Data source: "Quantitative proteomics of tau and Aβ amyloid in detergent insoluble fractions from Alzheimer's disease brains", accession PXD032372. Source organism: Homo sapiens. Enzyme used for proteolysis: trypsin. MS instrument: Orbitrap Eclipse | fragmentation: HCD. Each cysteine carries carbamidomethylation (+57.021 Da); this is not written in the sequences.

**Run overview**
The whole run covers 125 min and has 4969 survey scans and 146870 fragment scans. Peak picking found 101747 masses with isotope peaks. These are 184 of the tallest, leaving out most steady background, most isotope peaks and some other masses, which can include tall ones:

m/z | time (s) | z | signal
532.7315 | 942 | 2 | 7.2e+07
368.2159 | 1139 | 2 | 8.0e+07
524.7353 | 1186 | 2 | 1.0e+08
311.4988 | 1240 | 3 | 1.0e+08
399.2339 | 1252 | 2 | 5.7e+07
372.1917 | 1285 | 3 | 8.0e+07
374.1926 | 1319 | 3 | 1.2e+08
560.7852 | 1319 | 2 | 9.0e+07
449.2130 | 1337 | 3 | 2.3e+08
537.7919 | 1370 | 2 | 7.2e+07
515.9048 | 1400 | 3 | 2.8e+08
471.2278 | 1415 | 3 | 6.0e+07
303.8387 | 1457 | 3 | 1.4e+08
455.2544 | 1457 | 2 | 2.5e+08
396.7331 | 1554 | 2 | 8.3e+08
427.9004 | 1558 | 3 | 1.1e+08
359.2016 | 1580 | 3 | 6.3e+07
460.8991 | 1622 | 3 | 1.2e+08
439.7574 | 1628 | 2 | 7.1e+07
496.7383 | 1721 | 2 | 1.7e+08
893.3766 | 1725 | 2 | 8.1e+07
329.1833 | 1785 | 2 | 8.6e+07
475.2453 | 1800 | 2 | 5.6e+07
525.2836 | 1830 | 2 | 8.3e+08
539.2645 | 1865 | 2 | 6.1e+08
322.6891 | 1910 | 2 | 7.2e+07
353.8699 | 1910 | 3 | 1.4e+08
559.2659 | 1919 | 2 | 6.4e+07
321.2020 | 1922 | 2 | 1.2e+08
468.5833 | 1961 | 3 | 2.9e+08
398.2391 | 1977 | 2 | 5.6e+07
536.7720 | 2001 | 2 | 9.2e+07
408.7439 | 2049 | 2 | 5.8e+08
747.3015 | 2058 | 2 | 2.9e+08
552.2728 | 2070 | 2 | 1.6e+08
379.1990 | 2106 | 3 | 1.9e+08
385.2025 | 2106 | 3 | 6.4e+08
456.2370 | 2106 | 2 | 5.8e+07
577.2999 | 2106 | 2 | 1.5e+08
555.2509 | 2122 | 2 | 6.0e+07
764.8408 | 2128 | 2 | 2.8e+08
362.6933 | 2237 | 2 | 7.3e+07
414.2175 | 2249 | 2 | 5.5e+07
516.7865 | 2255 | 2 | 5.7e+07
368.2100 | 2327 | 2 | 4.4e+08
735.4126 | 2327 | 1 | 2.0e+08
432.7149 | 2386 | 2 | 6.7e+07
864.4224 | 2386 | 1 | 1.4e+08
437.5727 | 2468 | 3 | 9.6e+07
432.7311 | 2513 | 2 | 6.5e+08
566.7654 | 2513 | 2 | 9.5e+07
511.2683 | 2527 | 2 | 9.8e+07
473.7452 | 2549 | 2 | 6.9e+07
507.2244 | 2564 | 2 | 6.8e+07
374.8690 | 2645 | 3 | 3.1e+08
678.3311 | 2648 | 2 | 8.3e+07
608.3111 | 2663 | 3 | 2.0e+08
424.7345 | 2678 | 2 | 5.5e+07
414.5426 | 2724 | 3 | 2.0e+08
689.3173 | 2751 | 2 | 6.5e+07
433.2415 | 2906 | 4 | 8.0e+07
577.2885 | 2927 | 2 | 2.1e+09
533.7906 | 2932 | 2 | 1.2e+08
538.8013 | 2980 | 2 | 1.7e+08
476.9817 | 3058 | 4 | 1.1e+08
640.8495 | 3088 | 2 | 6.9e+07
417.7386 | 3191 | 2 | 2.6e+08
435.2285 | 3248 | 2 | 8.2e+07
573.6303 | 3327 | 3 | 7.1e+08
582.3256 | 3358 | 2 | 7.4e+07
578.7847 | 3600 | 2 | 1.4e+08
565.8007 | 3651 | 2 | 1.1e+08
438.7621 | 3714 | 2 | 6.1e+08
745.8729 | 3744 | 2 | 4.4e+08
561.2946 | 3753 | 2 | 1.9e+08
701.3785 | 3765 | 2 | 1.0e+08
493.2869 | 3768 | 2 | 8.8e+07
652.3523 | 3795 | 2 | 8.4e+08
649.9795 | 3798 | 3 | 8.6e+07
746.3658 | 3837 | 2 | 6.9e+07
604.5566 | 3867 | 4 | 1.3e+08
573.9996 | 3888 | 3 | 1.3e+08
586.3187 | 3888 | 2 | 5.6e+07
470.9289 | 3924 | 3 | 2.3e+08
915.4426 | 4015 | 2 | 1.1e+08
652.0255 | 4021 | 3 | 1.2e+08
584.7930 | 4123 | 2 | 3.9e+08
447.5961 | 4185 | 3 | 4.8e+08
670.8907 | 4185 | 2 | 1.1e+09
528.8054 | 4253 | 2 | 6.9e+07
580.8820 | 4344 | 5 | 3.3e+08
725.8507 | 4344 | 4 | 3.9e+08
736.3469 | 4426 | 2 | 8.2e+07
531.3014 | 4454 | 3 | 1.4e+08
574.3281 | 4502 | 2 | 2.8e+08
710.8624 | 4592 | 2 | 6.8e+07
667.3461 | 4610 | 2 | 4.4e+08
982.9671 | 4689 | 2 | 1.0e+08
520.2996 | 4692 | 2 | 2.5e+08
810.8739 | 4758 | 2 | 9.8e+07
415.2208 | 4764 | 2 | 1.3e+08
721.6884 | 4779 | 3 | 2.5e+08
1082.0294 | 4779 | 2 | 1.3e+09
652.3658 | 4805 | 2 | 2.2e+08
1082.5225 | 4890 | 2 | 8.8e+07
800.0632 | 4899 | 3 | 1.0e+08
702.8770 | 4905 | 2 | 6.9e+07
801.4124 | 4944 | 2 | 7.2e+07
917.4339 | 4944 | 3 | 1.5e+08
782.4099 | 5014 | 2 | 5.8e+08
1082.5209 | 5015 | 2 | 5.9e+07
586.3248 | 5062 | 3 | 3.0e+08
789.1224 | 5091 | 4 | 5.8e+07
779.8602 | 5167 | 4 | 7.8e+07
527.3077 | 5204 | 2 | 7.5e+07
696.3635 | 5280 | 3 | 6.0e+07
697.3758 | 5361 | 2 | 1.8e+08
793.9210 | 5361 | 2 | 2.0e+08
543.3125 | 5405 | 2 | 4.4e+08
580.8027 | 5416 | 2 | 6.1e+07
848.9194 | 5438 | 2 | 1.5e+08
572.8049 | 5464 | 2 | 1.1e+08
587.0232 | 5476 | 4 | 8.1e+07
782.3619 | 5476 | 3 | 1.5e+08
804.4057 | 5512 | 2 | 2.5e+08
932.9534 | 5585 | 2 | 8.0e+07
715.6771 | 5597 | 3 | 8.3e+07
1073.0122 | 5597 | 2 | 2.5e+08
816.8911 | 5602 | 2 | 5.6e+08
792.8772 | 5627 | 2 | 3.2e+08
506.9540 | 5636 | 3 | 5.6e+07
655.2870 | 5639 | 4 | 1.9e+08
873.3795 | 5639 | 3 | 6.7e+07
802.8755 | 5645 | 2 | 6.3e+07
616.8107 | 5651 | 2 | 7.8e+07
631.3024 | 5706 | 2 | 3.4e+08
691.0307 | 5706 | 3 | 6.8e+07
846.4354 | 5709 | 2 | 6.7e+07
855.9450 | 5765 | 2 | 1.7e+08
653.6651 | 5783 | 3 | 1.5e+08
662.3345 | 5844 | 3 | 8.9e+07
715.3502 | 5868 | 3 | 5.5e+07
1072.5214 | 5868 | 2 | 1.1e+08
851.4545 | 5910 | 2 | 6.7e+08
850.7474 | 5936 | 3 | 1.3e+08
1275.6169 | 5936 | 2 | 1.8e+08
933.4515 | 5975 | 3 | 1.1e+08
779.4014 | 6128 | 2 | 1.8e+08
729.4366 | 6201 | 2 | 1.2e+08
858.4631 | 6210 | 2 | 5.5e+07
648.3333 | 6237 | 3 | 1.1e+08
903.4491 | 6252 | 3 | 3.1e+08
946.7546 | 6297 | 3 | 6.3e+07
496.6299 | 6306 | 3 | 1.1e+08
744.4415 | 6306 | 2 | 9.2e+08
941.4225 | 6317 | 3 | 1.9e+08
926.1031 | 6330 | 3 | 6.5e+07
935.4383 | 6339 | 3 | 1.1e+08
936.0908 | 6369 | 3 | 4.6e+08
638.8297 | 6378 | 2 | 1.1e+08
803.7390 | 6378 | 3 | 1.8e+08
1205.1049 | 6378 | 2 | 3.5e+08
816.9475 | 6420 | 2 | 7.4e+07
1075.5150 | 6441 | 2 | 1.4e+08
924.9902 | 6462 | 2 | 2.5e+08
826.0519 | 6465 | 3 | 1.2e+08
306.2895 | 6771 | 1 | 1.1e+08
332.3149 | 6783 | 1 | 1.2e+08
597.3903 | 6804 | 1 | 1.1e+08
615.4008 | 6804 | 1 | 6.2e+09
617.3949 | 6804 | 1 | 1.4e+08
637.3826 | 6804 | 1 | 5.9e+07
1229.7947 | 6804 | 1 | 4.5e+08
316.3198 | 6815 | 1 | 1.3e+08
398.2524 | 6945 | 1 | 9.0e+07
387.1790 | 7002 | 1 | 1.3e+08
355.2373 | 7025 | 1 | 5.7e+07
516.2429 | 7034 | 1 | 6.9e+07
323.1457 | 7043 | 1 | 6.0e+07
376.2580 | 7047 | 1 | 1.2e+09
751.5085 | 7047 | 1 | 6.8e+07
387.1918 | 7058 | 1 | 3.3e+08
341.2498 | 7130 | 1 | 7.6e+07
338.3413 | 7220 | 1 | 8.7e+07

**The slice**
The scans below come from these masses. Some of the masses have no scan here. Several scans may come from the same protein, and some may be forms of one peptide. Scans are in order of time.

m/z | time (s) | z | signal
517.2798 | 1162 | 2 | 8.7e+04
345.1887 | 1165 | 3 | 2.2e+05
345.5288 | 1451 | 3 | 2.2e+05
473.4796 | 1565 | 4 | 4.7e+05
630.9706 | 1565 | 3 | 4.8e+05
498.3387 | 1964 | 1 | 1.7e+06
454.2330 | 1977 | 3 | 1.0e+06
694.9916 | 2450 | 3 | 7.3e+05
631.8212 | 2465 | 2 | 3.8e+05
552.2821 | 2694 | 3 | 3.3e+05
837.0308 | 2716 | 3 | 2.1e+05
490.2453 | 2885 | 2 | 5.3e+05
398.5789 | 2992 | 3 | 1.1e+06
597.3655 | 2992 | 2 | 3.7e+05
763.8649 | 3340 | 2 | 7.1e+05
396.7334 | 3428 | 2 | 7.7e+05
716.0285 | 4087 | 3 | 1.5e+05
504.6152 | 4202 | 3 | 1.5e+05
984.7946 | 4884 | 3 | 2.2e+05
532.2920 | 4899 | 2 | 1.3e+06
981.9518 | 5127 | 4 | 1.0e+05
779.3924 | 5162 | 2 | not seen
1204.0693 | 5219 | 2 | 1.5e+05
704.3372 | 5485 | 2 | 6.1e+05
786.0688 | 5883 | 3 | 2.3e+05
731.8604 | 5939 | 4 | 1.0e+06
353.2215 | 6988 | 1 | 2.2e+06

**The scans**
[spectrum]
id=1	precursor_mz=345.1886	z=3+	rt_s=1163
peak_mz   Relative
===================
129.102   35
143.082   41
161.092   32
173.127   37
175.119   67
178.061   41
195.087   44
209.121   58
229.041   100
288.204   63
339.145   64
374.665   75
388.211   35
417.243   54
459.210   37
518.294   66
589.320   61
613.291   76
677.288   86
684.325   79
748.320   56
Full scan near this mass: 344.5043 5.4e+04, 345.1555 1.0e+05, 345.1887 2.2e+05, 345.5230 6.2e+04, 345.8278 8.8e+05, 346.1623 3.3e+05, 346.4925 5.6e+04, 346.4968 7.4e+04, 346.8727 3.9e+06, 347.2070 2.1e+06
Annotated peaks: 175.12 = y1, 195.09 = b2, 288.20 = y2, 417.24 = y3, 518.29 = y4, 589.32 = y5
Ranking:
1. GHIHATEIR (0.99)

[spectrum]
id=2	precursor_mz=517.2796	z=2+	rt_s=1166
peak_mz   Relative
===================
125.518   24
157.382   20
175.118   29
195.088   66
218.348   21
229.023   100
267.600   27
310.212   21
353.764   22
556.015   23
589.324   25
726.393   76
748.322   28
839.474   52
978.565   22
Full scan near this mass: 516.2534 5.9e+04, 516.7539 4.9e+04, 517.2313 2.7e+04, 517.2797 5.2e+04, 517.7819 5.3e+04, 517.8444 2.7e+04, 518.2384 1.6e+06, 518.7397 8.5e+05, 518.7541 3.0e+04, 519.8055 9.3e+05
Same neutral mass as scan 1, in a different charge state and at about the same time. Recurring here: that scan's b2, y1 and y5.
Annotated peaks: 175.12 = y1, 195.09 = b2, 589.32 = y5, 726.39 = y6, 839.47 = y7
Ranking:
1. GHIHATEIR (0.99)

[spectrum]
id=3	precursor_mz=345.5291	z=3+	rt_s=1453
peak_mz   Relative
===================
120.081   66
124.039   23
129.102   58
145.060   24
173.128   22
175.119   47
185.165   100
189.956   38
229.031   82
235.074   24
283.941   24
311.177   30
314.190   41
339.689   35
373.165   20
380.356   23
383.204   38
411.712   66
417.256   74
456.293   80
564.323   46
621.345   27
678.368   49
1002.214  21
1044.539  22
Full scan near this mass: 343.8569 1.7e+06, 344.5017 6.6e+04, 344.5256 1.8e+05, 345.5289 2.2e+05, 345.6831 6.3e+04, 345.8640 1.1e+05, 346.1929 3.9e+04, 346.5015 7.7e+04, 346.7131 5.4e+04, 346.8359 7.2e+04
Annotated peaks: 120.08 = imm(F), 145.06 = int(GS), 175.12 = y1, 185.17 = a2, 311.18 = y6++, 339.69 = y7++, 383.20 = y8++, 411.71 = y9++, 417.26 = y4, 564.32 = y5, 621.35 = y6, 678.37 = y7
Ranking:
1. LVGSGGFGGKR (0.99)

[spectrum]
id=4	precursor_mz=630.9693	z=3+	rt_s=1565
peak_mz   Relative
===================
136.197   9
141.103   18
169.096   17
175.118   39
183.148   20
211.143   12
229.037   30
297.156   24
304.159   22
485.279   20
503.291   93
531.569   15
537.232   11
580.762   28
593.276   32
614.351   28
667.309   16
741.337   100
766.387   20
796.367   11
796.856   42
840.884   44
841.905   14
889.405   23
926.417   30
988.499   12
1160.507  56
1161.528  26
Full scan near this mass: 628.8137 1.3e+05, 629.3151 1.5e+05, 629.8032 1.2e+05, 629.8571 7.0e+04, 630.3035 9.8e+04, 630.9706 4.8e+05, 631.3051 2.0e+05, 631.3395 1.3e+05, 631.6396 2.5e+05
Annotated peaks: 141.10 = int(PA-CO), 169.10 = int(PA), 175.12 = y1, 183.15 = a2, 211.14 = b2, 297.16 = int(PAQ), 580.76 = y9++, 593.28 = y15+++, 667.31 = y5, 741.34 = y12++, 766.39 = y6, 796.37 = y13-H2O++, 796.86 = y13-NH3++, 840.88 = y14++, 889.41 = y15++, 926.42 = y7, 1160.51 = y9
Ranking:
1. LPAQPSHPHCVNNTYR (0.99)

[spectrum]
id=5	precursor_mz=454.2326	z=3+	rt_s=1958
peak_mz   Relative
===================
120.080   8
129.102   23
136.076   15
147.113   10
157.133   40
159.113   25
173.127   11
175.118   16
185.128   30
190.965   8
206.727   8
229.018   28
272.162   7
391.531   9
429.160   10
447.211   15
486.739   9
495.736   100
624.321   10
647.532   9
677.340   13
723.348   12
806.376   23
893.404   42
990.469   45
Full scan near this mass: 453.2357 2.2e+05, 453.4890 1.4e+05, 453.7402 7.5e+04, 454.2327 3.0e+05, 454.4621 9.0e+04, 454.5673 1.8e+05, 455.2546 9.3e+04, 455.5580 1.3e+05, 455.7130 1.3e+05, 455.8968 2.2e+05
Annotated peaks: 157.13 = a2, 175.12 = y1, 185.13 = b2, 272.16 = b3, 429.16 = int(PSED), 447.21 = y7++, 486.74 = y8-H2O++, 495.74 = y8++, 677.34 = y5, 806.38 = y6, 893.40 = y7, 990.47 = y8
Ranking:
1. LASVPSEDVCKR (0.99)

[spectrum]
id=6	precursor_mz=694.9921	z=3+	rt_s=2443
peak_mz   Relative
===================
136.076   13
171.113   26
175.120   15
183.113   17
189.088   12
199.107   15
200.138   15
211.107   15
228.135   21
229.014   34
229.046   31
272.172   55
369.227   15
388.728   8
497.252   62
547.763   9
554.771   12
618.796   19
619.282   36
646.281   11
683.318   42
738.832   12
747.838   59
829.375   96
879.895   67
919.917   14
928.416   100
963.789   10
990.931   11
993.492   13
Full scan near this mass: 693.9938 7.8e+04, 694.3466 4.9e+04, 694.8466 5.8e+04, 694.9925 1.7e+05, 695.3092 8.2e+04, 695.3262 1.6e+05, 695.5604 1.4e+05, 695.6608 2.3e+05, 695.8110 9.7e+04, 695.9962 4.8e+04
Annotated peaks: 136.08 = imm(Y), 171.11 = int(PT-CO), 175.12 = y1, 199.11 = int(PT), 200.14 = a2, 211.11 = b2-NH3, 228.14 = b2, 272.17 = y2, 369.23 = y3, 388.73 = y7++, 497.25 = y9++, 554.77 = y10++, 618.80 = y11++, 619.28 = y16+++, 683.32 = y12++, 738.83 = y13-H2O++, 747.84 = y13++, 829.38 = y14++, 879.90 = y15++, 919.92 = y16-NH3++, 928.42 = y16++, 993.49 = y9
Ranking:
1. LNPTYEEQDCGPPGRPPR (0.99)

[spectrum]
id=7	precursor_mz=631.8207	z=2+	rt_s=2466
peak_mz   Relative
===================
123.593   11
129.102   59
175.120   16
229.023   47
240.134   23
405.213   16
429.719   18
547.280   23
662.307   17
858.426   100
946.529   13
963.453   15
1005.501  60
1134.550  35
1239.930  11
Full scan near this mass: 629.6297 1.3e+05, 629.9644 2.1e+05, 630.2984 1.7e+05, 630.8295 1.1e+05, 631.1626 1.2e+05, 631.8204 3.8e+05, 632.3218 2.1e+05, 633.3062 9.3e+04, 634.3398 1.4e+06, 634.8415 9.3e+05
Annotated peaks: 175.12 = y1, 240.13 = b2-H2O, 405.21 = b3, 429.72 = y8++, 547.28 = y5, 662.31 = y6, 858.43 = y8, 1005.50 = y9, 1134.55 = y10
Ranking:
1. KEFPVDVEGSR (0.99)

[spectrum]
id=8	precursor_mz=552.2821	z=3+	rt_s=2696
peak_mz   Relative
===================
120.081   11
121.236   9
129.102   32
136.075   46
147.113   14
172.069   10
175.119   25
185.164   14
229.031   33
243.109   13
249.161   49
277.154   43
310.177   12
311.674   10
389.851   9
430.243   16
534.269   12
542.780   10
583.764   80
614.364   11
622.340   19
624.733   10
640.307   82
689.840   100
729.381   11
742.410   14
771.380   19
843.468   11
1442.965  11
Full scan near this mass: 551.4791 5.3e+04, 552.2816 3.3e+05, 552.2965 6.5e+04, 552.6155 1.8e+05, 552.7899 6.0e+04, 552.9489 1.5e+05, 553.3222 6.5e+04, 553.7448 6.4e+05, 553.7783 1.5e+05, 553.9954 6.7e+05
Annotated peaks: 136.08 = imm(Y), 175.12 = y1, 249.16 = a2, 277.15 = b2, 311.67 = y5++, 534.27 = y4-NH3, 583.76 = y11++, 622.34 = y5, 640.31 = y12++, 689.84 = y13++, 771.38 = y14++
Ranking:
1. LYVIGGSNNDAGYRR (0.90)

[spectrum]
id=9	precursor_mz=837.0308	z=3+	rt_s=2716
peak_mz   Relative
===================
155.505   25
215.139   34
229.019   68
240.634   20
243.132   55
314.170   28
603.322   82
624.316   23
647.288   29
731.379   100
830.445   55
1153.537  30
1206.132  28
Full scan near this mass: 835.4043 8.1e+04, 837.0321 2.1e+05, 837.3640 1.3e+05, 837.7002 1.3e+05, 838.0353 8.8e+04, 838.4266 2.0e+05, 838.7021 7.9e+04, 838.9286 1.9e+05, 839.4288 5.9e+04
Annotated peaks: 215.14 = a2, 243.13 = b2, 314.17 = b3, 603.32 = y6, 731.38 = y7, 830.45 = y8, 1153.54 = y10
Ranking:
1. LEAVTSNHDGGCDCYVQGSVANR (0.90)

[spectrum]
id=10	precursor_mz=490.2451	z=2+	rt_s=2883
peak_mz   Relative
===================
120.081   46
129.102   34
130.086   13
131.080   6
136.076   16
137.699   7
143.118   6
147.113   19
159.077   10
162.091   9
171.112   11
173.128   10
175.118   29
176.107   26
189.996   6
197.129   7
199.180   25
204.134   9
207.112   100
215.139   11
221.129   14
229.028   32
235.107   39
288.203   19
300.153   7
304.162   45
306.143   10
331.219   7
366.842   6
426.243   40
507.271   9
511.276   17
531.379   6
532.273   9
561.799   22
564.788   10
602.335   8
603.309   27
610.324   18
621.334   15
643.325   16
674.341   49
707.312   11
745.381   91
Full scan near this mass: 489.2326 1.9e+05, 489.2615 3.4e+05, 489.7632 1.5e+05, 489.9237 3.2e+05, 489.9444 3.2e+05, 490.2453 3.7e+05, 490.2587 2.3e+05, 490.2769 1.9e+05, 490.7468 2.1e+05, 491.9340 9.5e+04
Annotated peaks: 120.08 = imm(F), 175.12 = y1, 207.11 = a2, 235.11 = b2, 300.15 = int(ALD), 304.16 = y2, 306.14 = b3, 532.27 = y4, 603.31 = y5, 674.34 = y6, 745.38 = y7
Ranking:
1. SFAAALDER (0.99)

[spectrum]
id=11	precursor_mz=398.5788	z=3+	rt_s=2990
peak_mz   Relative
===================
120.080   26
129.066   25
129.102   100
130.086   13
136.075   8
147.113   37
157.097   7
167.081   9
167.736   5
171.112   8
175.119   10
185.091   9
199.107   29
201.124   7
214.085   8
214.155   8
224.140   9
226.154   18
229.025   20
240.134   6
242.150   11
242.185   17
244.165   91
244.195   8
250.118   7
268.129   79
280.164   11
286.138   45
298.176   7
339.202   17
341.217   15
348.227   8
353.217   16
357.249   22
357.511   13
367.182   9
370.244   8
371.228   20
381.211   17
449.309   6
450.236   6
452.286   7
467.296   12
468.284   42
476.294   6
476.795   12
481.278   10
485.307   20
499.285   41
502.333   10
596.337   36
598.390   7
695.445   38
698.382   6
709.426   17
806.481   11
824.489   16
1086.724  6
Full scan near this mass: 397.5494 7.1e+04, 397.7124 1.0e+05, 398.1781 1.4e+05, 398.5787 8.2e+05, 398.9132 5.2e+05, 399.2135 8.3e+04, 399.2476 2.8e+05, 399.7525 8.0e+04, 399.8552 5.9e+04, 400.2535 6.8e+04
Annotated peaks: 129.07 = b2, 129.10 = y1-H2O, 130.09 = y1-NH3, 147.11 = y1, 214.16 = a3, 224.14 = b3-H2O, 226.15 = y2-H2O, 242.15 = b3, 242.19 = int(LK), 244.17 = y2, 339.20 = int(PLQ), 348.23 = y6++, 353.22 = b4-NH3, 357.25 = y3, 370.24 = b4, 371.23 = int(LKE), 452.29 = int(PLQL), 467.30 = y4-H2O, 468.28 = y4-NH3, 476.80 = y8++, 481.28 = b5-H2O, 485.31 = y4, 499.29 = b5, 596.34 = b6, 598.39 = y5, 695.45 = y6, 709.43 = b7, 806.48 = y7-H2O, 824.49 = y7
Ranking:
1. GALKEPLQLPK (0.99)

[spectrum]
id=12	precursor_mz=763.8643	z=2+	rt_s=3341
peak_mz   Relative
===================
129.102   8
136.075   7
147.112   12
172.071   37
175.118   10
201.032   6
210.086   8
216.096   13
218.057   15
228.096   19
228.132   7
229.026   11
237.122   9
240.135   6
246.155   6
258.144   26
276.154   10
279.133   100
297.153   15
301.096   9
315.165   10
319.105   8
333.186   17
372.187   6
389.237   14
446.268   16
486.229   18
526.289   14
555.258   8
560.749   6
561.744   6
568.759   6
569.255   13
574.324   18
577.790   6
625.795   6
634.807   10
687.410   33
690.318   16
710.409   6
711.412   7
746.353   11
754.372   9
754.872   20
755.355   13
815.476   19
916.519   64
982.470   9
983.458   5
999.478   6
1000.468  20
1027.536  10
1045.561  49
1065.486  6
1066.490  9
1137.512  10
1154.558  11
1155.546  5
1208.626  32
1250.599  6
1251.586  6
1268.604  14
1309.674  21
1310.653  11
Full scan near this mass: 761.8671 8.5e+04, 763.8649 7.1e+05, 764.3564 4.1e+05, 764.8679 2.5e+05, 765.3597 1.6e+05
Annotated peaks: 136.08 = imm(Y), 175.12 = y1, 218.06 = b2, 246.16 = y2, 301.10 = b3-H2O, 319.11 = b3, 333.19 = y3, 446.27 = y4, 574.32 = y5, 687.41 = y6, 754.87 = precursor-H2O++, 755.36 = precursor-NH3++, 815.48 = y7, 916.52 = y8, 1027.54 = y9-H2O, 1045.56 = y9, 1208.63 = y10, 1309.67 = y11
Ranking:
1. GCTYETQLQLSAR (0.99)

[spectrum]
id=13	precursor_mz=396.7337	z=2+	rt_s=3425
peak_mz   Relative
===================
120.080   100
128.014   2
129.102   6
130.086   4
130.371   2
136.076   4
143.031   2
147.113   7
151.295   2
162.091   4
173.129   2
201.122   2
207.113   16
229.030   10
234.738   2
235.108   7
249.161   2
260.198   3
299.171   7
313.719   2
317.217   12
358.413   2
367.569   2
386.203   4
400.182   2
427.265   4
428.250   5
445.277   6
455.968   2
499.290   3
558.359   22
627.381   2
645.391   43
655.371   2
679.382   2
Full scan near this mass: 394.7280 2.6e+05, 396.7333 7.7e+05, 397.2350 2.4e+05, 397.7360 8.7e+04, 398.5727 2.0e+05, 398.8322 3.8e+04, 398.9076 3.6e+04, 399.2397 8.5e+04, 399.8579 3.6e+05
Annotated peaks: 120.08 = imm(F), 129.10 = y1-H2O, 130.09 = y1-NH3, 147.11 = y1, 173.13 = int(SL-CO), 201.12 = int(SL), 207.11 = a2, 235.11 = b2, 260.20 = y2, 299.17 = int(LQG), 317.22 = y3, 386.20 = int(SLQG), 427.27 = y4-H2O, 428.25 = y4-NH3, 445.28 = y4, 558.36 = y5, 627.38 = y6-H2O, 645.39 = y6
Ranking:
1. FSLQGLK (0.99)

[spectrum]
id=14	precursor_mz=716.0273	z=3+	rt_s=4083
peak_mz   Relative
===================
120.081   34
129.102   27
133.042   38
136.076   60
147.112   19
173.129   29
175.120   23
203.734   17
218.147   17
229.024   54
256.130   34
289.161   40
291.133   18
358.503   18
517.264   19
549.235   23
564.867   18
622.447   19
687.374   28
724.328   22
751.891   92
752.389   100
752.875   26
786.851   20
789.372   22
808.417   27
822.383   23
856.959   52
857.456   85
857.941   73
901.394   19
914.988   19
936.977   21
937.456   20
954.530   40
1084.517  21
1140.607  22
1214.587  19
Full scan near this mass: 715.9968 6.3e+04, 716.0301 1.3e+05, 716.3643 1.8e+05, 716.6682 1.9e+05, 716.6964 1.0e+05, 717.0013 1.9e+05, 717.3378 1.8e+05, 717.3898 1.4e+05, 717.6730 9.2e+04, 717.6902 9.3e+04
Annotated peaks: 133.04 = imm(C(cam)), 175.12 = y1, 256.13 = b3-H2O, 289.16 = y2, 517.26 = y4, 687.37 = y6, 751.89 = y15++, 752.39 = y15++ 13C, 808.42 = y16++, 856.96 = y17++, 857.46 = y17++ 13C, 936.98 = y18++, 954.53 = y9, 1140.61 = y11
Ranking:
1. SSVCPLPAGHGEPGIAVLDNR (0.99)

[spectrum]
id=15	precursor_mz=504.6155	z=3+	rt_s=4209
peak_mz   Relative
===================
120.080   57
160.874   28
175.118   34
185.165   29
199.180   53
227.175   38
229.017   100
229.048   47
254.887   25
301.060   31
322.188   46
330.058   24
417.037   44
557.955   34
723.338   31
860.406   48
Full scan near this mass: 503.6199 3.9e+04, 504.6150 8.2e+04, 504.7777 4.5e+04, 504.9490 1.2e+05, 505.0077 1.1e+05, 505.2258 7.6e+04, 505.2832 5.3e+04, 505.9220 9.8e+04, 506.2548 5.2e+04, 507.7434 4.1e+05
Annotated peaks: 120.08 = imm(F), 175.12 = y1, 199.18 = a2, 227.18 = b2, 322.19 = y2, 723.34 = y6, 860.41 = y7
Ranking:
1. LLAILQHSAQDFR (0.90)

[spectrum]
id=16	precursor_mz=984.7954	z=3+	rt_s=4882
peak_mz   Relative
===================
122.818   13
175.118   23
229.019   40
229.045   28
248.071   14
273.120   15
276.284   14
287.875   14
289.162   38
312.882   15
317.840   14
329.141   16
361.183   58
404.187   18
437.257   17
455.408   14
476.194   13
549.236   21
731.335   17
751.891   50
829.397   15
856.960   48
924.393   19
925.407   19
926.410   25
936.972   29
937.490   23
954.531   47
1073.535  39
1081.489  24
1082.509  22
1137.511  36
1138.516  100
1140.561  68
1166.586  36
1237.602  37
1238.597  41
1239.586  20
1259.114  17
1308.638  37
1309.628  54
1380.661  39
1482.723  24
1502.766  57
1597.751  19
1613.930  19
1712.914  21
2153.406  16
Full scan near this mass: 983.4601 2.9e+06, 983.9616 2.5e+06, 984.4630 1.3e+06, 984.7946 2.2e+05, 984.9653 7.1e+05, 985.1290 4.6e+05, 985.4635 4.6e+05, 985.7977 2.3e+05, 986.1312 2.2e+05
Relative to scan 14, the neutral mass is about 806.30 Da heavier. Recurring here: scan 14's y1, y2, y9, y15++, y17++ and y18++.
Annotated peaks: 175.12 = y1, 248.07 = b2, 273.12 = int(SGQ), 289.16 = y2, 404.19 = y3, 751.89 = y15++, 856.96 = y17++, 926.41 = b18-H2O++, 936.97 = y18++, 954.53 = y9, 1073.54 = y21++, 1166.59 = y22++, 1259.11 = y24++, 1502.77 = y15, 1712.91 = y17
Ranking:
1. SCTSGQWSSVCPLPAGHGEPGIAVLDNR (0.90)

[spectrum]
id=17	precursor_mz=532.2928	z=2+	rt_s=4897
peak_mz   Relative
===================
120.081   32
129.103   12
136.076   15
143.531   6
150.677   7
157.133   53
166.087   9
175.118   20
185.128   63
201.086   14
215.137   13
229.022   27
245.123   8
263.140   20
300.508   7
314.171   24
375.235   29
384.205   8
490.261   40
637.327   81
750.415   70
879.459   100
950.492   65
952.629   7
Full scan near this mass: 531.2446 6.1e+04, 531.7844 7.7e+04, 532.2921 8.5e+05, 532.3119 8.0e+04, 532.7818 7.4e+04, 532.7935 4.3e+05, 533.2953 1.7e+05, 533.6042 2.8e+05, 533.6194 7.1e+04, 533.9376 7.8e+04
Annotated peaks: 120.08 = imm(F), 157.13 = a2, 175.12 = y1, 185.13 = b2, 201.09 = int(AE), 245.12 = y2-NH3, 314.17 = b3, 375.24 = y3, 490.26 = y4, 637.33 = y5, 750.42 = y6, 879.46 = y7, 950.49 = y8
Ranking:
1. LAELFDLSR (0.99)

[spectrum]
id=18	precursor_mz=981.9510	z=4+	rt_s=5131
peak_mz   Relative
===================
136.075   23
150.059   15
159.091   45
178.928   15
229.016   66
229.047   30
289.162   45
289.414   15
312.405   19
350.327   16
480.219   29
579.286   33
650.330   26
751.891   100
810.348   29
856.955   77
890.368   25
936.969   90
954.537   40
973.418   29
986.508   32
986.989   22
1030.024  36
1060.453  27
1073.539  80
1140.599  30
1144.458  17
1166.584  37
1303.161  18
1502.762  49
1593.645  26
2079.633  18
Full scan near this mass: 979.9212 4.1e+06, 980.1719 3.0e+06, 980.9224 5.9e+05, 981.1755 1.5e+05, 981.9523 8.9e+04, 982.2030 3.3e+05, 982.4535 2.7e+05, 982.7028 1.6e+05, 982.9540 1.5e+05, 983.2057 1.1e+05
Compared with scan 16, this peptide measures about 972.41 Da heavier. The peaks in common include that scan's y2, y9, y15, y15++, y17++, y18++, y21++ and y22++.
Annotated peaks: 136.08 = imm(Y), 159.09 = imm(W), 289.16 = y2, 480.22 = b4, 579.29 = b5, 650.33 = b6, 751.89 = y15++, 810.35 = b7, 856.96 = y17++, 890.37 = b15++, 936.97 = y18++, 954.54 = y9, 973.42 = b8, 986.51 = y19++, 1030.02 = y20++, 1060.45 = b9, 1073.54 = y21++, 1140.60 = y11, 1166.58 = y22++, 1502.76 = y15, 1593.65 = b14
Ranking:
1. DVHQVACYSCTSGQWSSVCPLPAGHGEPGIAVLDNR (0.90)

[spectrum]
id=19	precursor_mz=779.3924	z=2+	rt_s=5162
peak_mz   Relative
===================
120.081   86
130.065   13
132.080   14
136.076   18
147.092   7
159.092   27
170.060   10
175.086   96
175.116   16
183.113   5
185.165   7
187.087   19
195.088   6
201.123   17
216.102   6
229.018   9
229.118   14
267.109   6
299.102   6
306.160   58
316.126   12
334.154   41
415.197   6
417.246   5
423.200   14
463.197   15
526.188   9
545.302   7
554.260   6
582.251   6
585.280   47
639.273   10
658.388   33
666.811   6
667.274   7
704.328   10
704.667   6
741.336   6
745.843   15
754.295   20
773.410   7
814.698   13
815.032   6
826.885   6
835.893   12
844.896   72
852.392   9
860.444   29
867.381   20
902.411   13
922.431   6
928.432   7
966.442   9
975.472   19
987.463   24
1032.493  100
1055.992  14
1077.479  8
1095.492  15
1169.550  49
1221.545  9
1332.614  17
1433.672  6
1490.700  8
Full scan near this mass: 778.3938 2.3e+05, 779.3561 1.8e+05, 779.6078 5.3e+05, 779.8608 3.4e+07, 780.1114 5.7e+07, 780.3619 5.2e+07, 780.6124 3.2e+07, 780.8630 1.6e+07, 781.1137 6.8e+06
Annotated peaks: 120.08 = imm(F), 159.09 = imm(W), 175.12 = y1, 316.13 = b2, 463.20 = b3, 704.33 = b5
Ranking:
1. WEFLQDGEKIHR (0.35)
Another precursor seems to contribute: FWEVISDEHGIDPTGTYHGDSDLQLER, 4+, precursor 779.86. Ions: 334.15 = b2, 417.25 = y3, 545.30 = y4, 658.39 = y5, 773.41 = y6, 860.44 = y7, 975.47 = y8, 1032.49 = y9, 1169.55 = y10, 1332.61 = y11, 1433.67 = y12

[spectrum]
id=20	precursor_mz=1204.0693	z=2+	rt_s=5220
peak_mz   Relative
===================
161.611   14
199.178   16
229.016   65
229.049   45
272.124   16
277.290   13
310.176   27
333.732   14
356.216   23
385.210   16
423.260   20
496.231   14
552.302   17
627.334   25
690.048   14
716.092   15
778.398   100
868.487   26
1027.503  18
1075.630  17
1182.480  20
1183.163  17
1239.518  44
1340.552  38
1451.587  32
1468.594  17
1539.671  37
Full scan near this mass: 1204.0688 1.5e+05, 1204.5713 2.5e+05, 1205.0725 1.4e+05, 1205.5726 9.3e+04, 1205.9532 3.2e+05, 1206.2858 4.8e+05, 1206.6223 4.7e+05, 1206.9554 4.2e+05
Annotated peaks: 199.18 = a2, 272.12 = int(EAA), 310.18 = y2, 356.22 = b3, 385.21 = int(LEAA), 423.26 = y3, 552.30 = y4, 627.33 = b6, 778.40 = y6, 1239.52 = y10, 1451.59 = y12-NH3, 1539.67 = y13
Ranking:
1. LLEAAEQLAQTGECDPEEIYK (0.99)

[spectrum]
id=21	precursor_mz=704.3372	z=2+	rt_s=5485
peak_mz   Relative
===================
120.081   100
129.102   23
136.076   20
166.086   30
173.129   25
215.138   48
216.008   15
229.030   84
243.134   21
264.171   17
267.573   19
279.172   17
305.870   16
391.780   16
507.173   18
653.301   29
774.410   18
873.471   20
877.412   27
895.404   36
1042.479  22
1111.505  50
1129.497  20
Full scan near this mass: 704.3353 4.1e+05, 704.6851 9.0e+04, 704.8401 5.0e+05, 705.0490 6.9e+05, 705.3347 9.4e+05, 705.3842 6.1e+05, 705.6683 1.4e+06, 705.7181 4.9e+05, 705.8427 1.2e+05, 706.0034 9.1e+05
Annotated peaks: 120.08 = imm(F), 166.09 = y1, 215.14 = a2, 243.13 = b2, 279.17 = y2, 653.30 = b5, 877.41 = b7-H2O, 895.40 = b7, 1042.48 = b8, 1111.51 = b9-H2O, 1129.50 = b9
Ranking:
1. ELICHNQFSLF (0.99)

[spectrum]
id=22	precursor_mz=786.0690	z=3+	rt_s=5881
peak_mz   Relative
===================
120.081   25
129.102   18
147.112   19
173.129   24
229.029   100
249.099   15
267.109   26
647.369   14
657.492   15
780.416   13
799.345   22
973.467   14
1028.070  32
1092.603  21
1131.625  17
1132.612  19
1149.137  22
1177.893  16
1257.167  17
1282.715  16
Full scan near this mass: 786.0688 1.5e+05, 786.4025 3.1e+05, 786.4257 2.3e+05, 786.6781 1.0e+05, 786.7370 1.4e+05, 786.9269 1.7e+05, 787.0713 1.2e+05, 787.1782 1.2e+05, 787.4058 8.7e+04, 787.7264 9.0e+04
Annotated peaks: 120.08 = imm(F), 129.10 = y1-H2O, 147.11 = y1, 249.10 = b2-H2O, 267.11 = b2, 647.37 = y6, 799.35 = b6, 1131.63 = y10
Ranking:
1. EHEQFQLAIESLFHATSLQK (0.90)

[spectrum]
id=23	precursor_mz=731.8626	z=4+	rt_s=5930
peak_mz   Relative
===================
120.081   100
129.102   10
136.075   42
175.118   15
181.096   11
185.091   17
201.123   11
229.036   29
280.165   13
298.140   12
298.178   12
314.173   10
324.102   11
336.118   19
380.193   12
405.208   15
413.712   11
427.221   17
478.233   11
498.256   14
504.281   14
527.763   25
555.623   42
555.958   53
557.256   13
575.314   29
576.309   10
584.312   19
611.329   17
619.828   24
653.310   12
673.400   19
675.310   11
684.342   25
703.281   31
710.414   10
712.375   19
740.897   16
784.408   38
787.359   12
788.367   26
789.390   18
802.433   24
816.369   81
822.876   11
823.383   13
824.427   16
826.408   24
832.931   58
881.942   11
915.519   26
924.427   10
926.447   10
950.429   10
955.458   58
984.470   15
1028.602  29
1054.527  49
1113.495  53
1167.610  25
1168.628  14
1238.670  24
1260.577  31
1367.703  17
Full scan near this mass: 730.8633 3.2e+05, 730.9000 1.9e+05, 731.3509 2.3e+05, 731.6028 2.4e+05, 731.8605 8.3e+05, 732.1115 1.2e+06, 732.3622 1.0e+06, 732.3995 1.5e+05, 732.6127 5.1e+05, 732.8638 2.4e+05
Annotated peaks: 120.08 = imm(F), 136.08 = imm(Y), 175.12 = y1, 185.09 = int(PS), 201.12 = int(SL), 280.17 = int(PSL-H2O), 298.14 = int(PAE), 298.18 = int(PSL), 314.17 = int(LEA), 324.10 = b2, 380.19 = int(LEH), 405.21 = y3, 413.71 = y7++, 427.22 = int(PSLE), 478.23 = y8++, 498.26 = int(PSLEA), 504.28 = y4, 527.76 = y9++, 555.62 = y15+++, 555.96 = y15+++ 13C, 557.26 = b9++, 575.31 = y5, 584.31 = y10++, 619.83 = y11++, 684.34 = y12++, 703.28 = b5, 712.38 = y6, 740.90 = y13++, 784.41 = y14++, 816.37 = b6, 824.43 = y15-NH3++, 826.41 = y7, 832.93 = y15++, 955.46 = y8, 984.47 = b8, 1054.53 = y9, 1113.50 = b9, 1167.61 = y10, 1238.67 = y11, 1260.58 = b10, 1367.70 = y12
Ranking:
1. YCLEHLPAEFPSLEALVENHAVTER (0.99)

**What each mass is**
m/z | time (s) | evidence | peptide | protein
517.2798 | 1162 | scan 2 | GHIHATEIR | KALRN
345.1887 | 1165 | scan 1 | GHIHATEIR | KALRN
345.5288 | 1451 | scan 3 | LVGSGGFGGKR | HSD17B4
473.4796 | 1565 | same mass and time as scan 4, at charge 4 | LPAQPSHPHCVNNTYR | KLHL22
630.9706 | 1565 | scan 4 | LPAQPSHPHCVNNTYR | KLHL22
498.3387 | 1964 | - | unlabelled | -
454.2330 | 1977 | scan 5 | LASVPSEDVCKR | KALRN
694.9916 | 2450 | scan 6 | LNPTYEEQDCGPPGRPPR | SH2D5
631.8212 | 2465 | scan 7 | KEFPVDVEGSR | KALRN
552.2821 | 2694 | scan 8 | LYVIGGSNNDAGYRR | KLHL22
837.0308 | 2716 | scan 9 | LEAVTSNHDGGCDCYVQGSVANR | SYT13
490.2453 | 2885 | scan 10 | SFAAALDER | KALRN
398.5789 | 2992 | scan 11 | GALKEPLQLPK | KALRN
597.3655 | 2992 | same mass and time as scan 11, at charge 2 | GALKEPLQLPK | KALRN
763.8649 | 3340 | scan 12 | GCTYETQLQLSAR | SH2D5
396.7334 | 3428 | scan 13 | FSLQGLK | SH2D5
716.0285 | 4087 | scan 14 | SSVCPLPAGHGEPGIAVLDNR | KLHL22
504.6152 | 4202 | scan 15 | LLAILQHSAQDFR | CUL9
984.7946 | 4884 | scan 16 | SCTSGQWSSVCPLPAGHGEPGIAVLDNR | KLHL22
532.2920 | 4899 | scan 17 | LAELFDLSR | KLHL22
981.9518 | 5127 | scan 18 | DVHQVACYSCTSGQWSSVCPLPAGHGEPGIAVLDNR | KLHL22
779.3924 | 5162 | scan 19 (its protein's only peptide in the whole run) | WEFLQDGEKIHR (only a guess) | ADPRH, if the peptide is right (rests on one peptide)
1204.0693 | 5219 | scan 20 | LLEAAEQLAQTGECDPEEIYK | KALRN
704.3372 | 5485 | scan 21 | ELICHNQFSLF | HSD17B4
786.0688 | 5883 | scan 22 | EHEQFQLAIESLFHATSLQK | KALRN
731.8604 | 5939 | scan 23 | YCLEHLPAEFPSLEALVENHAVTER | SH2D5
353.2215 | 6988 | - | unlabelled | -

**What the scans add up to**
- Scans 1, 2, 5, 7, 10, 11, 20 and 22: 7 peptides of Kalirin (KALRN, O60229). These scans cover residues 81-92, 214-224, 402-410, 597-617, 932-951, 1202-1210 and 1588-1598 of its 2986 residues.
- Scans 3 and 21: 2 peptides of Peroxisomal multifunctional enzyme type 2 (HSD17B4, P51659). These scans cover residues 452-473 of its 736 residues.
- Scans 4, 8, 14, 16, 17 and 18: 6 peptides of Kelch-like protein 22 (KLHL22, Q53GT1). These scans cover residues 13-28, 158-166 and 495-545 of its 634 residues.
- Scans 6, 12, 13 and 23: 4 peptides of SH2 domain-containing protein 5 (SH2D5, Q6ZV89). These scans cover residues 68-74, 252-264, 353-377 and 388-405 of its 423 residues.